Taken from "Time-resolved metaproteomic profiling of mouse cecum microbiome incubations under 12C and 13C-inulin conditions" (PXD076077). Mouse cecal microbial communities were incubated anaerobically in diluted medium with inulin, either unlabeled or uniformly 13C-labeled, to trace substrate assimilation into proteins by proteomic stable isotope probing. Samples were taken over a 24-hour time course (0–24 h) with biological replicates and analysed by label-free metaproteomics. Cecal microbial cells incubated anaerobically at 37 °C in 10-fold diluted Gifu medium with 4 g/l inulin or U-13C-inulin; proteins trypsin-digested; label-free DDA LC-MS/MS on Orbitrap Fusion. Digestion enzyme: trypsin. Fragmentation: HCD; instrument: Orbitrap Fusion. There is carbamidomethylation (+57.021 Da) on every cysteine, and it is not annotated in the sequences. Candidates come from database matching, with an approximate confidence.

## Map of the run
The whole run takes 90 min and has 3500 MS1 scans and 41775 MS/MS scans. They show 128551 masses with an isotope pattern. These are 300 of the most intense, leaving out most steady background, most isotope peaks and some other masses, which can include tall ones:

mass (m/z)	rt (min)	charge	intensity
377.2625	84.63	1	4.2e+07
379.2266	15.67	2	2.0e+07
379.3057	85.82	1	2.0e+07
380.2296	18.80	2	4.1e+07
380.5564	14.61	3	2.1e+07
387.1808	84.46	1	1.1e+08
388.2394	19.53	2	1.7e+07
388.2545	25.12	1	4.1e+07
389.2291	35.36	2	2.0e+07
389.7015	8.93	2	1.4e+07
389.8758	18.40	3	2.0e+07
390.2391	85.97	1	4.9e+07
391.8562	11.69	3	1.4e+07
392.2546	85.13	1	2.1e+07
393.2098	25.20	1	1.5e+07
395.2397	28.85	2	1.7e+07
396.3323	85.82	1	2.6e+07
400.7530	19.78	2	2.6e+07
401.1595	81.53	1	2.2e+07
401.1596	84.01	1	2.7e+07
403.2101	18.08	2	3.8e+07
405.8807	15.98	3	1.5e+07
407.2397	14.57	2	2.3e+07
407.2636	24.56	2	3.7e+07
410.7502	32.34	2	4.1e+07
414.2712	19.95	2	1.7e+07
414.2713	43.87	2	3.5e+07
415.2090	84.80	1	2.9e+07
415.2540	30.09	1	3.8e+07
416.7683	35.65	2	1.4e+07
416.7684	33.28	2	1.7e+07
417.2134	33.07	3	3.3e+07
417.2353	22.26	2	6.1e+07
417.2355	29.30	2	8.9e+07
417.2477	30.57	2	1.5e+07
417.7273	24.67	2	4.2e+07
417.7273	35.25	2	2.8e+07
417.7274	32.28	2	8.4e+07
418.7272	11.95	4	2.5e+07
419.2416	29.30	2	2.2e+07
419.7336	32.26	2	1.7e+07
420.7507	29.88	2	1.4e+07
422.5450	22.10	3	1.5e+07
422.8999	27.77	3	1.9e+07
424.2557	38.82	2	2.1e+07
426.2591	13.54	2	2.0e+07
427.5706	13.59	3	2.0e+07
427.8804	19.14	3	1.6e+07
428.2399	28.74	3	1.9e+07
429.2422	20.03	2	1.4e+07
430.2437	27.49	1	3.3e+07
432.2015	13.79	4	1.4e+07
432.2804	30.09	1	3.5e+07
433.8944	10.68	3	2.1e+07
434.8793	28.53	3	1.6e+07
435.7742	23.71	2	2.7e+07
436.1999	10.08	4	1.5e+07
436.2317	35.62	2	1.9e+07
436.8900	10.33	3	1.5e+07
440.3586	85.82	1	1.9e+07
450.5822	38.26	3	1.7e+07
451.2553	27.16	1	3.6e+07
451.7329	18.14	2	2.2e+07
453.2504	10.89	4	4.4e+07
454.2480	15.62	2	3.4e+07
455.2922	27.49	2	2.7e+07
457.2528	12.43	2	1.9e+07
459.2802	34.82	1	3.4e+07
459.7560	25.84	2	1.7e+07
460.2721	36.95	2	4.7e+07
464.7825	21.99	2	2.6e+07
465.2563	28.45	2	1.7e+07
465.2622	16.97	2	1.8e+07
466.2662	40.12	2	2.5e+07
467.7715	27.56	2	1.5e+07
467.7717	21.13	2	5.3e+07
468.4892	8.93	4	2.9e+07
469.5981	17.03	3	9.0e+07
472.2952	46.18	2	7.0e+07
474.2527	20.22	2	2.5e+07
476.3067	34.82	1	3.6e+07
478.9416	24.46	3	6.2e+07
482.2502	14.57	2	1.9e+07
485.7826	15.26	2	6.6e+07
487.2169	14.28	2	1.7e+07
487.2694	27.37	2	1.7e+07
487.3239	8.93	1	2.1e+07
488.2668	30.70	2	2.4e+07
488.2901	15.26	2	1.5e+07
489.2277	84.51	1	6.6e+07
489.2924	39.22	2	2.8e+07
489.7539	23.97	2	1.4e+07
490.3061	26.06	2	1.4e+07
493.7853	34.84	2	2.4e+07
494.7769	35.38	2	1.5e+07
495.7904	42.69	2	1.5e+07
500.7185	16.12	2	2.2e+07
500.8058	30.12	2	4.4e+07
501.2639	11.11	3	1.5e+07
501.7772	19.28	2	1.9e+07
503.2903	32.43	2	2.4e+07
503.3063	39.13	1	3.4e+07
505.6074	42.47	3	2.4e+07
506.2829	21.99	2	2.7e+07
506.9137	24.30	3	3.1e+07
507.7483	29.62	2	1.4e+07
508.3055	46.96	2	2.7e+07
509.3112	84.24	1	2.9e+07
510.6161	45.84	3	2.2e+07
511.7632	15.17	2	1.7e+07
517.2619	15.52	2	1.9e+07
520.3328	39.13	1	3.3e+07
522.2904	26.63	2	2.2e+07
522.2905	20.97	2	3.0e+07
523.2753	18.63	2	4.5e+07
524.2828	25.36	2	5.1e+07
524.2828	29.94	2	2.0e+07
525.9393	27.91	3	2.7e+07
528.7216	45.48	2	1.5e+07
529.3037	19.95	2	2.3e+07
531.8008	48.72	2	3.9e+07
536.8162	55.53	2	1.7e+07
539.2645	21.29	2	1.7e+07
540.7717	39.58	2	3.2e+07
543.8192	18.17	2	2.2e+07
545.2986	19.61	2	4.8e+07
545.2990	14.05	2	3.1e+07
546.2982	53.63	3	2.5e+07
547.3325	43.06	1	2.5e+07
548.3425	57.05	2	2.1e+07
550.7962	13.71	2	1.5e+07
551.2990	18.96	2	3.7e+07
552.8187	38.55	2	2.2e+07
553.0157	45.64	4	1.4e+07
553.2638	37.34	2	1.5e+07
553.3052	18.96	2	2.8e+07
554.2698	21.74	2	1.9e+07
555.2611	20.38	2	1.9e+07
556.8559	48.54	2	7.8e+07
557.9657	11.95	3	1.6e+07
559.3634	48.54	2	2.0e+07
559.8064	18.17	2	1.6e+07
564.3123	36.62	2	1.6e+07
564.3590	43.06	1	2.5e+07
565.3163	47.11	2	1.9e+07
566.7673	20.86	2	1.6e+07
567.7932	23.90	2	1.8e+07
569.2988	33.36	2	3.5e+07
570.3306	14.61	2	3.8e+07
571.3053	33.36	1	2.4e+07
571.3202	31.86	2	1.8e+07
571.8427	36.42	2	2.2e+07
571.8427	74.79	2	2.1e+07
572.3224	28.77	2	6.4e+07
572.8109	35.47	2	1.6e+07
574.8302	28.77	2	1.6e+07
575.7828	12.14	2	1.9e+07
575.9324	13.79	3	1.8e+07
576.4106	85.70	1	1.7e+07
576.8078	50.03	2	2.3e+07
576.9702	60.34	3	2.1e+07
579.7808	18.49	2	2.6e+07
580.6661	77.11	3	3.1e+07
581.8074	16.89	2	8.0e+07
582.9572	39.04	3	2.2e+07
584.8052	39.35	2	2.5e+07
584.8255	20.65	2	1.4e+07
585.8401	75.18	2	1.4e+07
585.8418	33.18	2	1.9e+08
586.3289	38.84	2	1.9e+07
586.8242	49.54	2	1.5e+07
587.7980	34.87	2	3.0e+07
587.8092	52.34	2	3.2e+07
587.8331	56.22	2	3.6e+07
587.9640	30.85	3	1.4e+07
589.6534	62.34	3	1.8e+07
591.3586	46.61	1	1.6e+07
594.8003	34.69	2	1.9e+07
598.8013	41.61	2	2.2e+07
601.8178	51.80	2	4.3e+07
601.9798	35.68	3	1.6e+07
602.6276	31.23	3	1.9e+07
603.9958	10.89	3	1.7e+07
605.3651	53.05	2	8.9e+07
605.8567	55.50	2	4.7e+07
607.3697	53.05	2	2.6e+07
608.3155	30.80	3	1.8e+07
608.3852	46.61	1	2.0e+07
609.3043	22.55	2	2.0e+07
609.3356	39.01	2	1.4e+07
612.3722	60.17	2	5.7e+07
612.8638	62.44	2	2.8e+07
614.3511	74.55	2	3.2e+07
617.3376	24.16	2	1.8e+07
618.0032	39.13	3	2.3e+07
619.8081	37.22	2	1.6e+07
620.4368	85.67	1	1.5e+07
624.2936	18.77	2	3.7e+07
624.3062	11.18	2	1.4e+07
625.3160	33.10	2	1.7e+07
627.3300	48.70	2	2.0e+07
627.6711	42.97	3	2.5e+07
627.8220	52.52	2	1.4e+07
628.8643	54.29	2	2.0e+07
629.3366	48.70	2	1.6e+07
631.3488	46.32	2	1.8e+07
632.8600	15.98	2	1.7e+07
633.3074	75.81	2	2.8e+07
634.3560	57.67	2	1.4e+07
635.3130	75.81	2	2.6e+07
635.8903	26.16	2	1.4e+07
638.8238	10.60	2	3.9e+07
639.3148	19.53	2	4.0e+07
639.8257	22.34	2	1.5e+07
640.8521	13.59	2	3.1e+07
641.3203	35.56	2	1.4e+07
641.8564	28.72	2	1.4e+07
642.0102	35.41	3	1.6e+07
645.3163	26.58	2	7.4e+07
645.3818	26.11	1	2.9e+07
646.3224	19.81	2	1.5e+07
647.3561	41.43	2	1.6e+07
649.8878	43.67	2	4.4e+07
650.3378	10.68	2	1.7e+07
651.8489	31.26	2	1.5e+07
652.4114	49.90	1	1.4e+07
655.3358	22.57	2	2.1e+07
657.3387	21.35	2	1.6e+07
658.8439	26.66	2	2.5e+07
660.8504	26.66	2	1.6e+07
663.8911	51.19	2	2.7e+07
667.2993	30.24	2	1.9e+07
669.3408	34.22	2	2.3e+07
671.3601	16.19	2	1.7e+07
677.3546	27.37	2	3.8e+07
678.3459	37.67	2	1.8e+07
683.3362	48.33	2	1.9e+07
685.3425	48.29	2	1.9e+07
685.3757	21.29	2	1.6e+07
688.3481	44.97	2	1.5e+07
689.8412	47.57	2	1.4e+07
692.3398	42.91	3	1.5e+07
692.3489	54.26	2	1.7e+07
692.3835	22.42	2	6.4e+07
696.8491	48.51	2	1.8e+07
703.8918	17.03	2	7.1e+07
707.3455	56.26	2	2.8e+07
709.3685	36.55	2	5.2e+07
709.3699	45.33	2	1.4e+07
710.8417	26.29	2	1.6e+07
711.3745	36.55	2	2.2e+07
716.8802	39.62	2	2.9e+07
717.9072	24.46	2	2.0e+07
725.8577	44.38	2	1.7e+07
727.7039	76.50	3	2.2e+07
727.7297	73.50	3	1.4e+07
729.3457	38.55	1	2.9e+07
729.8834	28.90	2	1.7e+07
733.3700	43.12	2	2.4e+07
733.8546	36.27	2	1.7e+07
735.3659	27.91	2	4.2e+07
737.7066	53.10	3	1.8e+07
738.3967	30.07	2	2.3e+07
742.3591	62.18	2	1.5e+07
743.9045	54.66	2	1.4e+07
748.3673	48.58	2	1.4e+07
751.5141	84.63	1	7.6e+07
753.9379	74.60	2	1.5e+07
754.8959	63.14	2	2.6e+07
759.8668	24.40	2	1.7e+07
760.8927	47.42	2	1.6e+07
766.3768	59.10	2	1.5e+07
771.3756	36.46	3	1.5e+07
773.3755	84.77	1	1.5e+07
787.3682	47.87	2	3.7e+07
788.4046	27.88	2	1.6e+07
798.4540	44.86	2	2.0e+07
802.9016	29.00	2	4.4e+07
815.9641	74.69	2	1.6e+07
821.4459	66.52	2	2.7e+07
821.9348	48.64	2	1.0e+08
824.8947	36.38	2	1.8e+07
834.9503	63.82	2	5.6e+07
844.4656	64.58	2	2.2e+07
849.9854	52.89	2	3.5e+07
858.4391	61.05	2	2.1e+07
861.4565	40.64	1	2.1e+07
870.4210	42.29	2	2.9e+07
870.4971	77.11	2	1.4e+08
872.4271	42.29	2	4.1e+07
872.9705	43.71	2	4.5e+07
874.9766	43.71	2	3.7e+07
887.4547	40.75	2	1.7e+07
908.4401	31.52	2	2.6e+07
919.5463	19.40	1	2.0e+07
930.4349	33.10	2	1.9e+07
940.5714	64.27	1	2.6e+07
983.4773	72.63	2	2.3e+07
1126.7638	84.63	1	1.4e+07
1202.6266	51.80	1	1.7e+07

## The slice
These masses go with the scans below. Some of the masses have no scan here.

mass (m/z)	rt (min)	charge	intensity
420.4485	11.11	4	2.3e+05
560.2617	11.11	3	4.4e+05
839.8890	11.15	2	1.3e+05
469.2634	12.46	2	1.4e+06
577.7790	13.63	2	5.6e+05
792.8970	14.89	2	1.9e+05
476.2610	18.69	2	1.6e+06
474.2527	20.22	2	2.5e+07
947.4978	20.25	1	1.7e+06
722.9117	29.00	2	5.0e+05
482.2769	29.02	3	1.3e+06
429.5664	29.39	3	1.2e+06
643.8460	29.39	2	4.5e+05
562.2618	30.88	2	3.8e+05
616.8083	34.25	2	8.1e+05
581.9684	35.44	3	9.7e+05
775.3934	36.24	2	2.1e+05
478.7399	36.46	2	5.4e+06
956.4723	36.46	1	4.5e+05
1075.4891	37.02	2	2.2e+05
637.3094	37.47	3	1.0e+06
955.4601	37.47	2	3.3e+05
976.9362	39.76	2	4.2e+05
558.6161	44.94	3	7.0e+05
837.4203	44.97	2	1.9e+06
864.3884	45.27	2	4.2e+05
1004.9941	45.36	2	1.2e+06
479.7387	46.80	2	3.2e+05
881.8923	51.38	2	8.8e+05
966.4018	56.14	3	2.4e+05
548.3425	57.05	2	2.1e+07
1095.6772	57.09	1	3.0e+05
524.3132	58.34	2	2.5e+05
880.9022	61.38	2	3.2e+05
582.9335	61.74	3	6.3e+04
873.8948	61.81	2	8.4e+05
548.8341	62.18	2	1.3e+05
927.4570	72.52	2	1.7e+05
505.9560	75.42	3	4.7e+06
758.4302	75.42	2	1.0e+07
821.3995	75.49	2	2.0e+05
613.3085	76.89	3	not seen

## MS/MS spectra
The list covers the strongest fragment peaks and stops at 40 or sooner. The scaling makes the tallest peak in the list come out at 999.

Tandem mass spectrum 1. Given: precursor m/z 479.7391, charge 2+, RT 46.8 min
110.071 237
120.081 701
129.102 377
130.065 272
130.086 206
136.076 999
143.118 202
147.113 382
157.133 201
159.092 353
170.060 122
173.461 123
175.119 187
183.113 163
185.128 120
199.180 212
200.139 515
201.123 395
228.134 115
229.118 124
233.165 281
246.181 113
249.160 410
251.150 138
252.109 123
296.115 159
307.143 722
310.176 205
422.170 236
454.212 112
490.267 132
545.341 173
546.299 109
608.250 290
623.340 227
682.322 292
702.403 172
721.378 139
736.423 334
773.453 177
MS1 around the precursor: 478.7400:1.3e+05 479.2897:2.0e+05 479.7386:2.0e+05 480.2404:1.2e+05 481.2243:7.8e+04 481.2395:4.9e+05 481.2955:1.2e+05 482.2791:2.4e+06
Ions assigned:
147.11  y1
307.14  y2
454.21  y3
682.32  y5
129.10  y1-H2O
130.09  y1-NH3
249.16  a2
120.08  immonium F
136.08  immonium Y
Top candidate: YLDLFCK
Confidence in the match: 95%

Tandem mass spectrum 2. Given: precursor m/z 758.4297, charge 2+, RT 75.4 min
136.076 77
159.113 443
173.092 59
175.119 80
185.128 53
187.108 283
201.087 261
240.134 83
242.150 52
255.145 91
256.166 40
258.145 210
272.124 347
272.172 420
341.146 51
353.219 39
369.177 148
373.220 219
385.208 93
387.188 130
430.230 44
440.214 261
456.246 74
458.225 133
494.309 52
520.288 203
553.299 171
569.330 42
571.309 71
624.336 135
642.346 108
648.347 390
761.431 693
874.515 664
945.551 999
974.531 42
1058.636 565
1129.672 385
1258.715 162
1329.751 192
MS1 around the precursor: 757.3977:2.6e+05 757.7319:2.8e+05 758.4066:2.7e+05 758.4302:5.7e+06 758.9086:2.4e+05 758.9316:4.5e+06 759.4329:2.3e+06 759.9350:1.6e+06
Ions assigned:
175.12  y1
272.17  y2
373.22  y3
520.29  y4
648.35  y5
761.43  y6
874.52  y7
945.55  y8
1058.64  y9
1129.67  y10
1258.72  y11
1329.75  y12
187.11  b2
258.15  b3
387.19  b4
458.23  b5
571.31  b6
642.35  b7
255.15  y2-NH3
240.13  b3-H2O
369.18  b4-H2O
440.21  b5-H2O
553.30  b6-H2O
624.34  b7-H2O
159.11  a2
430.23  a5
173.09  internal AE-CO
185.13  internal AL
201.09  internal AE
242.15  internal LQ
256.17  internal ALA
272.12  internal AEA
385.21  internal AEAL
Top candidate: SVAEALAILQFTPR
Confidence in the match: 99%

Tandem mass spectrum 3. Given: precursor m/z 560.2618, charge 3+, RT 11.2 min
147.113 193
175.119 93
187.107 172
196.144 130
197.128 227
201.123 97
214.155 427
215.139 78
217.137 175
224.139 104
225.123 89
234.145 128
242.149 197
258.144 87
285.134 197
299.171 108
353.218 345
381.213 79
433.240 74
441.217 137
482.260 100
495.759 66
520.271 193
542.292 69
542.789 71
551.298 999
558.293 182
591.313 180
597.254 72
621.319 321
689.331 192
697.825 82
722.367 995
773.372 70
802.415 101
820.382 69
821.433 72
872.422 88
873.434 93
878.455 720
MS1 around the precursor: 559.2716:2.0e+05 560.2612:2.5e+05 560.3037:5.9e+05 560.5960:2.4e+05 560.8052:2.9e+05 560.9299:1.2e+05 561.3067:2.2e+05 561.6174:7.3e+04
Ions assigned:
147.11  y1
591.31  y5
820.38  y7
697.83  y12++
285.13  b2
201.12  y2-NH3
Top candidate: FHSEETKNDPEFAK
Confidence in the match: 90%

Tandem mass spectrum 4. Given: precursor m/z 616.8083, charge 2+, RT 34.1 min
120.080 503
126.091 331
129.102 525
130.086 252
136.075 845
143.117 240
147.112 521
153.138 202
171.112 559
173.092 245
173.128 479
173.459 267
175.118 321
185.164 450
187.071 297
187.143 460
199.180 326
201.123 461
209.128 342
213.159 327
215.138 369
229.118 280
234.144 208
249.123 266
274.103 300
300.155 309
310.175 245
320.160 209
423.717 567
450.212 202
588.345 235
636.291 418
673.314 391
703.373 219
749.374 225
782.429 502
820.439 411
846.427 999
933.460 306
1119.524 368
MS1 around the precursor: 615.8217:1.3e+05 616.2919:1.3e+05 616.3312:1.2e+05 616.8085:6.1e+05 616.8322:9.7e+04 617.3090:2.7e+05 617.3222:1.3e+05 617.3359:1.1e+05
Ions assigned:
175.12  y1
450.21  y3
636.29  y4
749.37  y5
846.43  y6
423.72  y6++
933.46  y7
1119.52  y9
171.11  b2
300.16  b3
782.43  y6-CH4SO
143.12  a2
274.10  internal GES
Top candidate: IGESPLWM(+15.99)QR
Confidence in the match: 99%

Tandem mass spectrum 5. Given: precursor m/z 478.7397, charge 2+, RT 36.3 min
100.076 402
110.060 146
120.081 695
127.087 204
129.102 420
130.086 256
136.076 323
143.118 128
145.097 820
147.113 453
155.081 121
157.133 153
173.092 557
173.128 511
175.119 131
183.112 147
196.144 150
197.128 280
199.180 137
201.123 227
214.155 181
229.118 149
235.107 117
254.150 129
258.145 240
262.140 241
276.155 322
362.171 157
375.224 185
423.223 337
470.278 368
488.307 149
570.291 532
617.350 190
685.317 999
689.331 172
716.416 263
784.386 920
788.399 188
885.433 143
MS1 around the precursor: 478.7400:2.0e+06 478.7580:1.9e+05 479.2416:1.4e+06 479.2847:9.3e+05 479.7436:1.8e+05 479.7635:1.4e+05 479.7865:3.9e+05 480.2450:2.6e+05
Ions assigned:
147.11  y1
276.16  y2
423.22  y3
570.29  y4
685.32  y5
784.39  y6
885.43  y7
173.09  b2
129.10  y1-H2O
130.09  y1-NH3
258.15  y2-H2O
155.08  b2-H2O
254.15  b3-H2O
145.10  a2
173.13  internal TV-CO
183.11  internal TV-H2O
201.12  internal TV
362.17  internal VDF
120.08  immonium F
Top candidate: ATVDFFEK
Confidence in the match: 99%

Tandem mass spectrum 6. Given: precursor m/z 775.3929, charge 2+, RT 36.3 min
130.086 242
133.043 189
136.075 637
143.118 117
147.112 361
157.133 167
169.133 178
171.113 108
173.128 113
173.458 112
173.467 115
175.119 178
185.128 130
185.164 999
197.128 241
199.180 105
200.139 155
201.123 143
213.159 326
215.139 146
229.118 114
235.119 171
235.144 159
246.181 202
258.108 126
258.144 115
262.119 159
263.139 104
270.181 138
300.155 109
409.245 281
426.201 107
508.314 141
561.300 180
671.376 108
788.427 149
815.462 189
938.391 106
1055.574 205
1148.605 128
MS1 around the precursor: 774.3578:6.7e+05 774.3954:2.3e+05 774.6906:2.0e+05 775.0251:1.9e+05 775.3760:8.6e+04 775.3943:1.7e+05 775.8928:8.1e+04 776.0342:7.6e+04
Ions assigned:
147.11  y1
561.30  y5
788.43  y7
1148.61  y11
185.13  b2
130.09  y1-NH3
200.14  y2-H2O
201.12  y2-NH3
157.13  a2
133.04  immonium C(cam)
Top candidate: IAGCGGFVNITQNAK
Confidence in the match: 90%

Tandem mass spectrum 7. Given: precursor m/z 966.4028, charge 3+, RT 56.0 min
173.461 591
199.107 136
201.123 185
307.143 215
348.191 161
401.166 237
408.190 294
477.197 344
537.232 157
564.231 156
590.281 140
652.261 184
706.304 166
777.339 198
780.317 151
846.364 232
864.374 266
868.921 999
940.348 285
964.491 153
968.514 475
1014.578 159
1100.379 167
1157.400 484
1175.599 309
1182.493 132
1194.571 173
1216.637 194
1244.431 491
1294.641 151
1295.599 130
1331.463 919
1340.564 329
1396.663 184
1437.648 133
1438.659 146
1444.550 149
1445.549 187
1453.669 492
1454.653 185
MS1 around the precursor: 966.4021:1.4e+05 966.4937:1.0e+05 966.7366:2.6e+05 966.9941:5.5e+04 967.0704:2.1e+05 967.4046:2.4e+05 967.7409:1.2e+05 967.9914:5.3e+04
Ions assigned:
307.14  y2
408.19  y3
537.23  y4
652.26  y5
780.32  y6
940.35  y7
1100.38  y8
1157.40  y9
1244.43  y10
1331.46  y11
1444.55  y12
706.30  b7
777.34  b8
864.37  b9
1340.56  b13
846.36  b9-H2O
199.11  internal PT
201.12  internal IS
401.17  internal PTSD
477.20  internal PTYD
590.28  internal PTYDL
1445.55  y12 iso1
Top candidate: ASPTSDFASPTYDLISSGCCQDETCK
Confidence in the match: 99%

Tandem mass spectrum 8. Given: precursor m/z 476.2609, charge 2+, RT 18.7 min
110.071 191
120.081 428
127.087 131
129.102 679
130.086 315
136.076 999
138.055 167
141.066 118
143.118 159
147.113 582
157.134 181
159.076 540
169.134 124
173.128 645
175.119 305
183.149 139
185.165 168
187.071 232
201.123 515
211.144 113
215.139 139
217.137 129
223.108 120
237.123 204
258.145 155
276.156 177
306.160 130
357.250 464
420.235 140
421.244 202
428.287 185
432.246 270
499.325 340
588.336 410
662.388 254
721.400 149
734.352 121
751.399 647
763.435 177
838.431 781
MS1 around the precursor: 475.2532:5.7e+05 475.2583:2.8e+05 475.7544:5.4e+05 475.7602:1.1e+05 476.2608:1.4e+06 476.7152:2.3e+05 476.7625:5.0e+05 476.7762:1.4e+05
Ions assigned:
147.11  y1
276.16  y2
432.25  y4
588.34  y6
751.40  y7
838.43  y8
201.12  b2
129.10  y1-H2O
130.09  y1-NH3
258.15  y2-H2O
173.13  a2
136.08  immonium Y
Top candidate: ISYGVGVEK
Confidence in the match: 65%
Not ruled out: VTYGVGVEK (prob. 35%)
Another sequence also explains some of the peaks.

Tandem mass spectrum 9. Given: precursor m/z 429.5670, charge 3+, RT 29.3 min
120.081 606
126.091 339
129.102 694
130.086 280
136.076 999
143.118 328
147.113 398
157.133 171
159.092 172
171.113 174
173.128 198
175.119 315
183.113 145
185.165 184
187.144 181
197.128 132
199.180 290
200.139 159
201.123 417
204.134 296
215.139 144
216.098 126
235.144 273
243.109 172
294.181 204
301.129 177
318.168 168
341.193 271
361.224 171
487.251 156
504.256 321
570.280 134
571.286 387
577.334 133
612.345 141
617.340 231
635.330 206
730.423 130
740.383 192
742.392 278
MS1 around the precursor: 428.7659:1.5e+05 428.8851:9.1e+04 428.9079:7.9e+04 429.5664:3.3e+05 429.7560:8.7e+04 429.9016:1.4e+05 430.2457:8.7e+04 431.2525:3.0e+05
Ions assigned:
147.11  y1
204.13  y2
341.19  y3
504.26  y4
617.34  y5
730.42  y6
243.11  b2
129.10  y1-H2O
130.09  y1-NH3
136.08  immonium Y
Top candidate: NQVTNLLYHGK
Confidence in the match: 99%

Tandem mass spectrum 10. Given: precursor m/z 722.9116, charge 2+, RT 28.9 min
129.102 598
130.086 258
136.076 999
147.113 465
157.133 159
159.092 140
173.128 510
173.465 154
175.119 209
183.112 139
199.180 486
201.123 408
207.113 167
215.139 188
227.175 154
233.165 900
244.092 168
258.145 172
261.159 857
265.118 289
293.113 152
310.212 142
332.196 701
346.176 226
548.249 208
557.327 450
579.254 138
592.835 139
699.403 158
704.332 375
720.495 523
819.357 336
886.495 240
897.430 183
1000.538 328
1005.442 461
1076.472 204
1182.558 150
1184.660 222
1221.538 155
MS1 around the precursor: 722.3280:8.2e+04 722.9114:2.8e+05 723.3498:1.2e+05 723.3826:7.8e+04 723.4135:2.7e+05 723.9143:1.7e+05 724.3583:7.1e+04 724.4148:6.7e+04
Ions assigned:
147.11  y1
557.33  y5
886.50  y8
1000.54  y9
1184.66  y11
592.84  y11++
261.16  b2
332.20  b3
129.10  y1-H2O
130.09  y1-NH3
258.15  y2-H2O
233.17  a2
Top candidate: IFALNSNKPLAEK
Confidence in the match: 99%

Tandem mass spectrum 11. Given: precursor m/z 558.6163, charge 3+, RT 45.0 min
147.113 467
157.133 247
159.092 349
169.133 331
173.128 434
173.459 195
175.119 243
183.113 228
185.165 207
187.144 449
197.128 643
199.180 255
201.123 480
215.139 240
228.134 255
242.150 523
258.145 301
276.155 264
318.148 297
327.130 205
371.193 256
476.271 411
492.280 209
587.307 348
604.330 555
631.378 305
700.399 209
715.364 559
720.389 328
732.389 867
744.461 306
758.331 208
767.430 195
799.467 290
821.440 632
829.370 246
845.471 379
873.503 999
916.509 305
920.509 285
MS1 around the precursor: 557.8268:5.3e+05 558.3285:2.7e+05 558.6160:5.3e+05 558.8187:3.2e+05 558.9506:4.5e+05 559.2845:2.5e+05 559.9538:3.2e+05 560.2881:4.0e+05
Ions assigned:
147.11  y1
276.16  y2
476.27  y4
604.33  y5
732.39  y6
845.47  y7
916.51  y8
758.33  b8
829.37  b9
587.31  y5-NH3
715.36  y6-NH3
258.15  a3
Top candidate: ADVQGSAEALQQSLEK
Confidence in the match: 90%

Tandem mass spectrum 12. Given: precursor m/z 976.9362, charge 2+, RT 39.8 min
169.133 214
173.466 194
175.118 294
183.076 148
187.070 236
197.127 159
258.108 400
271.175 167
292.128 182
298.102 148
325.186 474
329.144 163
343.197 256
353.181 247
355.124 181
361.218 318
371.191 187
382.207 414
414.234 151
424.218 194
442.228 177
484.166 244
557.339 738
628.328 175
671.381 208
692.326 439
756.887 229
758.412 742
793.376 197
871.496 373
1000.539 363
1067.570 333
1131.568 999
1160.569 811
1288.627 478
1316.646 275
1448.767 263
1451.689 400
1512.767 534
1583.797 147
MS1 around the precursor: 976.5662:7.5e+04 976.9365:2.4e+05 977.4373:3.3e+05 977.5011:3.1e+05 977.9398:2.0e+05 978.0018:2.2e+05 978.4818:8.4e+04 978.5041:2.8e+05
Ions assigned:
175.12  y1
361.22  y3
557.34  y5
671.38  y6
758.41  y7
871.50  y8
1000.54  y9
1160.57  y10
1288.63  y11
1451.69  y12
298.10  b3-H2O
355.12  b4-H2O
484.17  b5-H2O
169.13  internal PV-CO
187.07  internal DA
197.13  internal PV
292.13  internal YQ
Top candidate: EDAGEYQCEISNPVSVR
Confidence in the match: 99%
Probably co-isolated: EAGIAPVGQPQITPVSM(+15.99)DK (2+, m/z 977.50): b3 258.11, b4 371.19, b5 442.23, y6 692.33, y7 793.38, y10 1131.57, y12 1316.65, y14 1512.77, y15 1583.80

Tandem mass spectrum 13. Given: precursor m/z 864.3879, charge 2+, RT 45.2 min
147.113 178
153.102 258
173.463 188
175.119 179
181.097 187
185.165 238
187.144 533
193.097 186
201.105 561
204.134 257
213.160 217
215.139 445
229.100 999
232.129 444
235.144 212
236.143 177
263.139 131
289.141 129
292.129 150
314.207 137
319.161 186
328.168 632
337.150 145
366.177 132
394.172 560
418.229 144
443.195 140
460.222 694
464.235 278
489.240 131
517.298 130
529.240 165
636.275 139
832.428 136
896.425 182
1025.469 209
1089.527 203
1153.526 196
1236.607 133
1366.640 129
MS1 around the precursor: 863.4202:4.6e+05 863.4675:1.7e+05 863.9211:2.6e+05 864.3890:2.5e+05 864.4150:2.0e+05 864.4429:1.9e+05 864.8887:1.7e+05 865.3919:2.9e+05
Ions assigned: nothing assigned
Top candidate: unidentified

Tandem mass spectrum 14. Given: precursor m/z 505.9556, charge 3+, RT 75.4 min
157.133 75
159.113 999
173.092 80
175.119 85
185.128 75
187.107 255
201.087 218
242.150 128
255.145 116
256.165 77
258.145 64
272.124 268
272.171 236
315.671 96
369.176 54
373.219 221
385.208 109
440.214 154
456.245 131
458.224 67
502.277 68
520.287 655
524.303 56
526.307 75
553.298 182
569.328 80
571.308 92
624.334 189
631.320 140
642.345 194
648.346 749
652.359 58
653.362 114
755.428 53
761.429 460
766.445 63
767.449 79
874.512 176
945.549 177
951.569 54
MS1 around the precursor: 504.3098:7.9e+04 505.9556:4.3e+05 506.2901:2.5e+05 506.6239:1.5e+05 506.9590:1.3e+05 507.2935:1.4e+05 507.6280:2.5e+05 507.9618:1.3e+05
The same neutral mass as scan 2, at another charge and at about the same time. The peaks in common include scan 2's y1, y2, y3, y4, y5, y6, y7 and y8.
Ions assigned:
175.12  y1
272.17  y2
373.22  y3
520.29  y4
648.35  y5
761.43  y6
874.51  y7
945.55  y8
187.11  b2
258.15  b3
458.22  b5
571.31  b6
642.35  b7
755.43  b8
255.15  y2-NH3
502.28  y4-H2O
631.32  y5-NH3
315.67  y5-H2O++
369.18  b4-H2O
440.21  b5-H2O
553.30  b6-H2O
624.33  b7-H2O
159.11  a2
157.13  internal AL-CO
173.09  internal AE-CO
185.13  internal AL
201.09  internal AE
242.15  internal LQ
256.17  internal ALA
272.12  internal AEA
385.21  internal AEAL
Top candidate: SVAEALAILQFTPR
Confidence in the match: 99%

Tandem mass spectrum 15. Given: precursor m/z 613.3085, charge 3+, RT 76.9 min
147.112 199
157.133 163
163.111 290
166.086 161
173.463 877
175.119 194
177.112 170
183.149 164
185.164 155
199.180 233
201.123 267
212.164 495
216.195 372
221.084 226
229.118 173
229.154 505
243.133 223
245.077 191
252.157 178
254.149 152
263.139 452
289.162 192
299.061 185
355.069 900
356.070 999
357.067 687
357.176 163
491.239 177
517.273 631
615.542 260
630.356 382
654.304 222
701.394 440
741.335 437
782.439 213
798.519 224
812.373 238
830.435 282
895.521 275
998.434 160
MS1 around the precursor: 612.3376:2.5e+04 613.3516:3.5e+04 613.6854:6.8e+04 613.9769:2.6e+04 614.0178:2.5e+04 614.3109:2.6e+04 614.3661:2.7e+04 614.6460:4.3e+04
Ions assigned:
175.12  y1
491.24  y4
654.30  y5
741.34  y6
812.37  y7
998.43  y9
357.18  b3
Top candidate: ENLITGLVDAASYNMAR
Confidence in the match: 45%
Not ruled out: ENLLTGLVDAASYNMAR (prob. 45%)
Leucine and isoleucine cannot be told apart here.

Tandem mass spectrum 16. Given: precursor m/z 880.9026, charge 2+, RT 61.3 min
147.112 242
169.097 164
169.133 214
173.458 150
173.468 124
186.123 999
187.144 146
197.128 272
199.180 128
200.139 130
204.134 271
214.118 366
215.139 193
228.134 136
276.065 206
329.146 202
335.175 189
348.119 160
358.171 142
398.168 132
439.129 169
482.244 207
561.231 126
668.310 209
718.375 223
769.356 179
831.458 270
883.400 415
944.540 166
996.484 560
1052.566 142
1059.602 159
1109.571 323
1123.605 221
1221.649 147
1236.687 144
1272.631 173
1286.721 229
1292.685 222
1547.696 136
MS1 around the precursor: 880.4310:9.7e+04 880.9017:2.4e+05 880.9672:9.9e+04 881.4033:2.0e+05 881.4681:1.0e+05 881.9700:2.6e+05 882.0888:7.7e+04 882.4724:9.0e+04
Ions assigned: nothing assigned
Top candidate: none found

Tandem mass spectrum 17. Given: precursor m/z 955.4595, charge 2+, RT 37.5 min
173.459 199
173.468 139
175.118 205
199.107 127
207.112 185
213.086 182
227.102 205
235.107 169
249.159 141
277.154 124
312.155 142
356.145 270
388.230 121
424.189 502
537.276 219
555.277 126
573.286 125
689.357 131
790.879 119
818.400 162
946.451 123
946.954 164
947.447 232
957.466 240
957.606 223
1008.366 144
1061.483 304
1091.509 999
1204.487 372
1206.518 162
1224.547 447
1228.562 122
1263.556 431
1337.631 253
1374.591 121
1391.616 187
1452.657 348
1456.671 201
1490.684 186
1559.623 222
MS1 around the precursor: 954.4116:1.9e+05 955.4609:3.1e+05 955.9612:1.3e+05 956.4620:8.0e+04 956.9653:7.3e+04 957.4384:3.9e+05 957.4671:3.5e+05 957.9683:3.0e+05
Ions assigned:
175.12  y1
388.23  y3
689.36  y6
818.40  y7
947.45  y8
1061.48  y9
1224.55  y10
1337.63  y11
1452.66  y12
790.88  y13++
573.29  b5
213.09  b2-H2O
312.16  b3-H2O
555.28  b5-H2O
946.45  prec-H2O++
946.95  prec-NH3++
Top candidate: ETVKDLYNEETAENVR
Confidence in the match: 99%

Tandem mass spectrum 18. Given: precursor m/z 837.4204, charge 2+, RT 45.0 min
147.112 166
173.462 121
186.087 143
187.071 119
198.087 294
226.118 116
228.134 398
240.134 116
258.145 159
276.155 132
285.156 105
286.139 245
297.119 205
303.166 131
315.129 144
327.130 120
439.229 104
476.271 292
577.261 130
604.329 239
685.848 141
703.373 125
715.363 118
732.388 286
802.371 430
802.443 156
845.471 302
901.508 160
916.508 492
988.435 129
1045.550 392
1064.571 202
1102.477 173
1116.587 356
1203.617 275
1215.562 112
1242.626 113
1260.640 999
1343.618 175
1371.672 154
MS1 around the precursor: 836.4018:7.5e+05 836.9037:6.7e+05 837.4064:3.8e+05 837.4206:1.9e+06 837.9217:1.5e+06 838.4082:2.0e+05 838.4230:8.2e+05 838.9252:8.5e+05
Same neutral mass as scan 11, at another charge and at about the same time. Recurring here: that scan's y1, y2, y4, y5, y6, y7 and y8.
Ions assigned:
147.11  y1
276.16  y2
476.27  y4
604.33  y5
732.39  y6
845.47  y7
916.51  y8
1045.55  y9
1116.59  y10
1203.62  y11
1260.64  y12
187.07  b2
286.14  b3
715.36  y6-NH3
1242.63  y12-H2O
1371.67  y13-NH3
685.85  y13-H2O++
258.15  a3
186.09  internal QG
228.13  internal VQ
285.16  internal VQG
Top candidate: ADVQGSAEALQQSLEK
Confidence in the match: 99%

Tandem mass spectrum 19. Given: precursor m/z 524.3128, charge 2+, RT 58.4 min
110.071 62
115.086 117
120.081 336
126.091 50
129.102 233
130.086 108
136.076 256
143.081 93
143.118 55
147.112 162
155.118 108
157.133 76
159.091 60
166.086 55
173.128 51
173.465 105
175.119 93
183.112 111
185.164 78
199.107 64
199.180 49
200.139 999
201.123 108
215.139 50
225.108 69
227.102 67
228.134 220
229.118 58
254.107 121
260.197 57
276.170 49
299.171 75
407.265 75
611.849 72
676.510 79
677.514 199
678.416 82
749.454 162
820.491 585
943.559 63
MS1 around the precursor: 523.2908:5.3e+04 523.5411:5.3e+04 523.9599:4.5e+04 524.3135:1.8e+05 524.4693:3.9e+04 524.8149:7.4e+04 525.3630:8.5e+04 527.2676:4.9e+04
Ions assigned:
147.11  y1
260.20  y2
407.27  y3
678.42  y6
749.45  y7
820.49  y8
228.13  b2
299.17  b3
129.10  y1-H2O
130.09  y1-NH3
200.14  a2
115.09  internal AA-CO
143.08  internal AA
173.13  internal SL-CO
183.11  internal SL-H2O
201.12  internal SL
120.08  immonium F
Top candidate: NIAASLAFLK
Confidence in the match: 99%

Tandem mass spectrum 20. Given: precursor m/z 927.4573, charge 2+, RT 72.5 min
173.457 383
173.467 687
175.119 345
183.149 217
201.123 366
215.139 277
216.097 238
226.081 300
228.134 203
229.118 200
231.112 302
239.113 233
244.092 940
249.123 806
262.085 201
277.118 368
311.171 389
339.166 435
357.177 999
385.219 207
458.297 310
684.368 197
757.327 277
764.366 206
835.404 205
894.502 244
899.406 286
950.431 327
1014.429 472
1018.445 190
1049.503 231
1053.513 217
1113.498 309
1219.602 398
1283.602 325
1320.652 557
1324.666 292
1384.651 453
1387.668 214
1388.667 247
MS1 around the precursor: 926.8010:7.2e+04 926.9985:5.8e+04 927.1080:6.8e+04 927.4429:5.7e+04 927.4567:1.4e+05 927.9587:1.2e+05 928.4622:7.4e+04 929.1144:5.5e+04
Ions assigned:
175.12  y1
757.33  y6
899.41  y8
1014.43  y9
1113.50  y10
1283.60  y12
1384.65  y13
244.09  b2
357.18  b3
764.37  y7-CH4SO
835.40  y8-CH4SO
950.43  y9-CH4SO
1049.50  y10-CH4SO
1219.60  y12-CH4SO
1320.65  y13-CH4SO
226.08  b2-H2O
339.17  b3-H2O
216.10  a2
Top candidate: ENLITGLVDAASYNM(+15.99)AR
Confidence in the match: 50%
Not ruled out: ENLLTGLVDAASYNM(+15.99)AR (prob. 50%)
Leucine and isoleucine cannot be told apart here.

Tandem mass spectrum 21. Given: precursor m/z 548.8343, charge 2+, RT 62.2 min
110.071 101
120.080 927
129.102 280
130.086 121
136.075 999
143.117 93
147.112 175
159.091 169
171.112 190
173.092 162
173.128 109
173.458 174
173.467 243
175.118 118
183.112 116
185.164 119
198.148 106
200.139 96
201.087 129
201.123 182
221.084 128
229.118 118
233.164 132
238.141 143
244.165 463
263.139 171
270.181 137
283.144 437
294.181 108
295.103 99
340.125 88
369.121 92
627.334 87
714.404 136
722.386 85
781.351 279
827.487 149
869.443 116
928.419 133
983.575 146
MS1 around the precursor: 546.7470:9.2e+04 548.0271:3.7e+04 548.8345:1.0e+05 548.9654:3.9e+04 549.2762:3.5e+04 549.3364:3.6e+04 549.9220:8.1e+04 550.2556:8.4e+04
Ions assigned:
147.11  y1
244.17  y2
714.40  y6
827.49  y7
983.58  y9
171.11  b2
270.18  b3
627.33  b6
129.10  y1-H2O
130.09  y1-NH3
143.12  a2
Top candidate: IGVIEN(+0.98)LIPK
Confidence in the match: 98%

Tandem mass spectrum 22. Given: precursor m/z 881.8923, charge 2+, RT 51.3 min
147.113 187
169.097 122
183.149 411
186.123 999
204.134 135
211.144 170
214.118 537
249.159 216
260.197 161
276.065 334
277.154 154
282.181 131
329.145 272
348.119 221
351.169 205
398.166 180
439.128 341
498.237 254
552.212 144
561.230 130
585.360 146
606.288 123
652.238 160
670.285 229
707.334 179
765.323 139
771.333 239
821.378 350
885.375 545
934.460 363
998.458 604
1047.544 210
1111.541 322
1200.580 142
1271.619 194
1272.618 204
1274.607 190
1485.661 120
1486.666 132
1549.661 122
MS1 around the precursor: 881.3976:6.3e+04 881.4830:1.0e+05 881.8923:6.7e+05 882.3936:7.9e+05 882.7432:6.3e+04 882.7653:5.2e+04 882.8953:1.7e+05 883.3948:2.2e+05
Ions assigned:
147.11  y1
204.13  y2
351.17  y3
498.24  y4
670.29  y6
771.33  y7
885.38  y8
998.46  y9
1111.54  y10
1274.61  y11
1549.66  y13
214.12  b2
329.15  b3
652.24  b5
765.32  b6
606.29  y6-CH4SO
707.33  y7-CH4SO
821.38  y8-CH4SO
934.46  y9-CH4SO
1047.54  y10-CH4SO
1485.66  y13-CH4SO
186.12  a2
249.16  internal YI-CO
276.07  internal DC
277.15  internal YI
439.13  internal DCY
552.21  internal DCYI
1486.67  y13-CH4SO iso1
Top candidate: NVDCYIINTGDFM(+15.99)GK
Confidence in the match: 99%

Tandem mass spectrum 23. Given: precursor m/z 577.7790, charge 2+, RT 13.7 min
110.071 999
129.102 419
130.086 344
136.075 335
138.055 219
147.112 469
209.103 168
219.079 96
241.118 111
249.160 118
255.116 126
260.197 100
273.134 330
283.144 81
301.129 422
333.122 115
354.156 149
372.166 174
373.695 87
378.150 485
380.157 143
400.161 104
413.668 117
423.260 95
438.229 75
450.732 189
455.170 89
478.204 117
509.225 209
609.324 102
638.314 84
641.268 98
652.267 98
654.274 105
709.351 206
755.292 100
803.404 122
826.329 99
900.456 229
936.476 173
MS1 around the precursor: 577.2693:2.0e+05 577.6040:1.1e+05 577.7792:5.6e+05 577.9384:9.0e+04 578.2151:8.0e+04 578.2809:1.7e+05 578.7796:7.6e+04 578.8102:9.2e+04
Ions assigned:
147.11  y1
438.23  y3
638.31  y5
709.35  y6
936.48  y8
219.08  b2
333.12  b3
129.10  y1-H2O
130.09  y1-NH3
136.08  immonium Y
Top candidate: AM(+15.99)NLAAEQYK
Confidence in the match: 99%

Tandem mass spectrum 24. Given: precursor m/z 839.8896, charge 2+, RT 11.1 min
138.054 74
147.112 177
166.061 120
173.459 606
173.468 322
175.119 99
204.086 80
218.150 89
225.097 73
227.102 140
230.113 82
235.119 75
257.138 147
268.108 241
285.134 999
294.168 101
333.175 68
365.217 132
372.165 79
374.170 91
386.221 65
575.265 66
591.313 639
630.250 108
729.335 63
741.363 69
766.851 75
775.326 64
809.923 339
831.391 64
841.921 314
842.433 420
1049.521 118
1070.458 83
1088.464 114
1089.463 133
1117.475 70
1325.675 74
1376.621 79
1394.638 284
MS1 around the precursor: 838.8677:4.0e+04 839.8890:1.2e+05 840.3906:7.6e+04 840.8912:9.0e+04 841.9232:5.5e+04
The same neutral mass as scan 3, at another charge and at about the same time. Recurring here: scan 3's b2, y1 and y5.
Ions assigned:
147.11  y1
218.15  y2
365.22  y3
591.31  y5
1049.52  y9
1394.64  y12
285.13  b2
372.17  b3
630.25  b5
1088.46  b9
1376.62  y12-H2O
1070.46  b9-H2O
257.14  a2
225.10  internal HS
227.10  internal PE
374.17  internal PEF
1089.46  b9 iso1
Top candidate: FHSEETKNDPEFAK
Confidence in the match: 99%

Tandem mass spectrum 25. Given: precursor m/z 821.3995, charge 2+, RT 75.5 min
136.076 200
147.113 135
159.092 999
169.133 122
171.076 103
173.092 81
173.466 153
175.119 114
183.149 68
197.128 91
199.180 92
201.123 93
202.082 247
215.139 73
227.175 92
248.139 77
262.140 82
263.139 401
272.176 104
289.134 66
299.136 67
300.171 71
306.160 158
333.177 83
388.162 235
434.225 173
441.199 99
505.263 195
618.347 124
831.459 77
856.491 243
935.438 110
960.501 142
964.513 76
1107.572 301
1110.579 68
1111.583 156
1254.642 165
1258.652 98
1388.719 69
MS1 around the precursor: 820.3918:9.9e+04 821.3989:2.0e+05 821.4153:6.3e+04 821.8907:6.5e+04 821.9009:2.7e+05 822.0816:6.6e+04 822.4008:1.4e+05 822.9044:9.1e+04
Ions assigned:
147.11  y1
262.14  y2
333.18  y3
434.23  y4
505.26  y5
618.35  y6
831.46  y8
960.50  y9
1107.57  y10
1254.64  y11
202.08  b2
388.16  b3
173.09  internal AT
159.09  immonium W
Top candidate: SNWFFENVIATADK
Confidence in the match: 99%

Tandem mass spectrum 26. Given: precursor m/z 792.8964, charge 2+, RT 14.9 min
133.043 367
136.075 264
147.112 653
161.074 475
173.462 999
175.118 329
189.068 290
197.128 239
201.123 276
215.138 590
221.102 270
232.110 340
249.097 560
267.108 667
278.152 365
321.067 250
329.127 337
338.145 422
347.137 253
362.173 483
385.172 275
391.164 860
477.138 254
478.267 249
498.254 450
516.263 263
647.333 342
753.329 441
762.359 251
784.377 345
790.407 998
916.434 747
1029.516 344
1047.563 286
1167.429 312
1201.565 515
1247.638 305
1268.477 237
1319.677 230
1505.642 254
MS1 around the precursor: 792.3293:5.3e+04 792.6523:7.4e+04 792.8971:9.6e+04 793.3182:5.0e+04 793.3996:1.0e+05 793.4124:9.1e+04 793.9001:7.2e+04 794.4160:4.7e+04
Ions assigned:
147.11  y1
1047.56  y9
1247.64  y11
267.11  b2
338.15  b3
249.10  b2-H2O
784.38  prec-NH3++
Top candidate: EHAAETSTEQQLIK
Confidence in the match: 90%

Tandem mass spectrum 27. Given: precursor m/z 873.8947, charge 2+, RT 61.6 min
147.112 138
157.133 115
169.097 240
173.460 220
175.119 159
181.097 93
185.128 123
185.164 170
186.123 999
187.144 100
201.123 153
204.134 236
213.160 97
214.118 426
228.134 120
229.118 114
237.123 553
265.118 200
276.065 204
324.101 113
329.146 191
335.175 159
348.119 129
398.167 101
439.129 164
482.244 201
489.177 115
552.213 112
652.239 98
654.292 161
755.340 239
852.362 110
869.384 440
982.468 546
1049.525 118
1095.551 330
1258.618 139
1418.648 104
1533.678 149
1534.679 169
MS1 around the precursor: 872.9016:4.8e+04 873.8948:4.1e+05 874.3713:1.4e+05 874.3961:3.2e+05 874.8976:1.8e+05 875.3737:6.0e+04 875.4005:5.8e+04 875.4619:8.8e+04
Against scan 22, this peptide measures about 16.00 Da lighter. The peaks in common include that scan's b2, b3, b5, y1 and y2. Moved by the same mass: that scan's y3 to 335.18, y4 to 482.24, y6 to 654.29, y7 to 755.34, y8 to 869.38.
Ions assigned:
147.11  y1
204.13  y2
335.18  y3
482.24  y4
654.29  y6
755.34  y7
869.38  y8
982.47  y9
1095.55  y10
1258.62  y11
1418.65  y12
1533.68  y13
214.12  b2
329.15  b3
489.18  b4
652.24  b5
852.36  y8-NH3
186.12  a2
228.13  internal IN
276.07  internal DC
324.10  internal CY
439.13  internal DCY
552.21  internal DCYI
1534.68  y13 iso1
Top candidate: NVDCYIINTGDFMGK
Confidence in the match: 99%

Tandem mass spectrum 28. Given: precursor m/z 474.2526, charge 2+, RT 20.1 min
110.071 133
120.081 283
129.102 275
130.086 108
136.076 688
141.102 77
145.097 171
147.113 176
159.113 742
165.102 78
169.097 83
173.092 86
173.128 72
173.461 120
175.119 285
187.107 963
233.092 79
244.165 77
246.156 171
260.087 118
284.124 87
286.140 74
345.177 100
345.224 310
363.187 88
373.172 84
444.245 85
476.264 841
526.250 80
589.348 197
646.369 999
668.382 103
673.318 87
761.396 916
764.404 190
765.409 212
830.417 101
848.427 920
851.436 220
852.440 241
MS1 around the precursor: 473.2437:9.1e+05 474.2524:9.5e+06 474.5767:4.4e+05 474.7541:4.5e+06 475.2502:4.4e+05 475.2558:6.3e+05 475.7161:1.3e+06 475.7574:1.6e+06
Ions assigned:
175.12  y1
246.16  y2
345.22  y3
476.26  y4
589.35  y5
646.37  y6
761.40  y7
848.43  y8
187.11  b2
830.42  y8-H2O
169.10  b2-H2O
284.12  b3-H2O
159.11  a2
260.09  internal SDG
286.14  internal DGL
373.17  internal SDGL
Top candidate: VSDGLMVAR
Confidence in the match: 99%

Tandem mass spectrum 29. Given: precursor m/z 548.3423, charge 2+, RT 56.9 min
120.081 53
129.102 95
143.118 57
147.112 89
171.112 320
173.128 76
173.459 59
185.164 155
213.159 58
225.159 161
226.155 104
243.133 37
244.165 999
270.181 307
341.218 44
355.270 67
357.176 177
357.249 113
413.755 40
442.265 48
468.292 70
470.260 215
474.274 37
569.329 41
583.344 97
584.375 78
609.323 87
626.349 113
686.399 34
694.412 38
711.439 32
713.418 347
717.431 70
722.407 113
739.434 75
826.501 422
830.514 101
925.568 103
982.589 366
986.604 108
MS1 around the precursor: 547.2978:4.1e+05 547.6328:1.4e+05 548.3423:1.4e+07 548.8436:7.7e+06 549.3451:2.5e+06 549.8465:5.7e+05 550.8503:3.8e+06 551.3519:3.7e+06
Relative to scan 21, this peptide measures about 0.98 Da lighter. The peaks in common include that scan's b2, b3, y1 and y2. Shifted by that mass: scan 21's b6 to 626.35, y6 to 713.42, y7 to 826.50, y9 to 982.59.
Ions assigned:
147.11  y1
244.17  y2
357.25  y3
584.38  y5
713.42  y6
826.50  y7
413.76  y7++
925.57  y8
982.59  y9
171.11  b2
270.18  b3
626.35  b6
739.43  b7
129.10  y1-H2O
226.16  y2-H2O
609.32  b6-NH3
722.41  b7-NH3
143.12  a2
711.44  a7
185.16  internal VI-CO
213.16  internal VI
243.13  internal IE
341.22  internal NLI
357.18  internal IEN
470.26  internal IENL
Top candidate: IGVIENLIPK
Confidence in the match: 99%

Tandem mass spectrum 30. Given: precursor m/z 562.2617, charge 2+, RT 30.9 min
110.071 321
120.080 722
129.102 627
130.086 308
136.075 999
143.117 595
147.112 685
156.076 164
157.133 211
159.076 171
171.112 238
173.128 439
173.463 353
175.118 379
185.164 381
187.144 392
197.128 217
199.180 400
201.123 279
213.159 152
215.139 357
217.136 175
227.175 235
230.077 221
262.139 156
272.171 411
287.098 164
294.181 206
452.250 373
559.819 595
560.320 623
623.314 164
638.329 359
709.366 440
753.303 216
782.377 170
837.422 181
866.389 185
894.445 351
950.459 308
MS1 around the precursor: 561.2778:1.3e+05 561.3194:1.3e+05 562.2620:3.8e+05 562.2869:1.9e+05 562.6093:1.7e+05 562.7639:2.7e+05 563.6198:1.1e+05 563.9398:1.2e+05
Ions assigned:
147.11  y1
294.18  y2
452.25  y4
638.33  y5
709.37  y6
837.42  y7
894.45  y8
230.08  b2
287.10  b3
129.10  y1-H2O
130.09  y1-NH3
120.08  immonium F
Top candidate: DNGQAWGTFK
Confidence in the match: 99%

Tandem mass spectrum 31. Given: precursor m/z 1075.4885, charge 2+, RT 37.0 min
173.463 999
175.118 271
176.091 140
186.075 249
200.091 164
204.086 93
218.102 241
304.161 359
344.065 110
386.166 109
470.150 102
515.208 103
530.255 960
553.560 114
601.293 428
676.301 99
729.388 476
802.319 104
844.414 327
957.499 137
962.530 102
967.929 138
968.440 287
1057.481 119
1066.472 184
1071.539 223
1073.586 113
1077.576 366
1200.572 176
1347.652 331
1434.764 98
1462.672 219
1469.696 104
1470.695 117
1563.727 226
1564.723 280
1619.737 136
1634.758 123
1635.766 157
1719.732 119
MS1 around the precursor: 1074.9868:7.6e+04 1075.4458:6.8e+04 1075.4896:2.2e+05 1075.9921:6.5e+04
Ions assigned:
175.12  y1
304.16  y2
530.26  y4
601.29  y5
729.39  y6
844.41  y7
957.50  y8
1564.72  y13
1066.47  prec-NH3++
Top candidate: HGGADFTPFDM(+15.99)IDKAPEER isolated at M+1
Confidence in the match: 85%
Not ruled out: none of these (prob. 15%)

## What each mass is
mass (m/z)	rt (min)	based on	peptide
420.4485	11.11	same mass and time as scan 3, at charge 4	FHSEETKNDPEFAK
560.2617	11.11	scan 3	FHSEETKNDPEFAK
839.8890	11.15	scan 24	FHSEETKNDPEFAK
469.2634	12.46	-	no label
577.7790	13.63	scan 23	AM(+15.99)NLAAEQYK
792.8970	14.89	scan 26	EHAAETSTEQQLIK
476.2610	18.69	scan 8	ISYGVGVEK (uncertain)
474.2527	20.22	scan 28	VSDGLMVAR
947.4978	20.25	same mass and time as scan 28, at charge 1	VSDGLMVAR
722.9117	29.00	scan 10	IFALNSNKPLAEK
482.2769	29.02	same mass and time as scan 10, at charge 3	IFALNSNKPLAEK
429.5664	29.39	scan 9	NQVTNLLYHGK
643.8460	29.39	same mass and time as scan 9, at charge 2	NQVTNLLYHGK
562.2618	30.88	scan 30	DNGQAWGTFK
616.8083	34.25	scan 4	IGESPLWM(+15.99)QR
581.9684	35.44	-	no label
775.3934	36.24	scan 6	IAGCGGFVNITQNAK
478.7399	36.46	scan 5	ATVDFFEK
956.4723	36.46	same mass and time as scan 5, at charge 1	ATVDFFEK
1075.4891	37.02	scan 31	HGGADFTPFDM(+15.99)IDKAPEER isolated at M+1
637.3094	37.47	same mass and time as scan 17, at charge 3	ETVKDLYNEETAENVR
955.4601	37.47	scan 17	ETVKDLYNEETAENVR
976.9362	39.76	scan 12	EDAGEYQCEISNPVSVR
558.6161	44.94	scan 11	ADVQGSAEALQQSLEK
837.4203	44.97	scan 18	ADVQGSAEALQQSLEK
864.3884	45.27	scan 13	no label
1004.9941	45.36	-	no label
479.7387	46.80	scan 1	YLDLFCK
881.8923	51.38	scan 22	NVDCYIINTGDFM(+15.99)GK
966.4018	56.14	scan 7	ASPTSDFASPTYDLISSGCCQDETCK
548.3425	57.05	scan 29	IGVIENLIPK
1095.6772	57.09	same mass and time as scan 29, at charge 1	IGVIENLIPK
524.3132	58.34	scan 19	NIAASLAFLK
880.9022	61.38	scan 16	no label
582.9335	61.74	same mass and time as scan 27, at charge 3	NVDCYIINTGDFMGK
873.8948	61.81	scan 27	NVDCYIINTGDFMGK
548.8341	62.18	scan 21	IGVIEN(+0.98)LIPK
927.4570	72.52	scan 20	ENLITGLVDAASYNM(+15.99)AR (I or L uncertain)
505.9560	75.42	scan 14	SVAEALAILQFTPR
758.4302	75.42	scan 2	SVAEALAILQFTPR
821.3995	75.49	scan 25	SNWFFENVIATADK
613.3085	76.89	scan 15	ENLITGLVDAASYNMAR (I or L uncertain)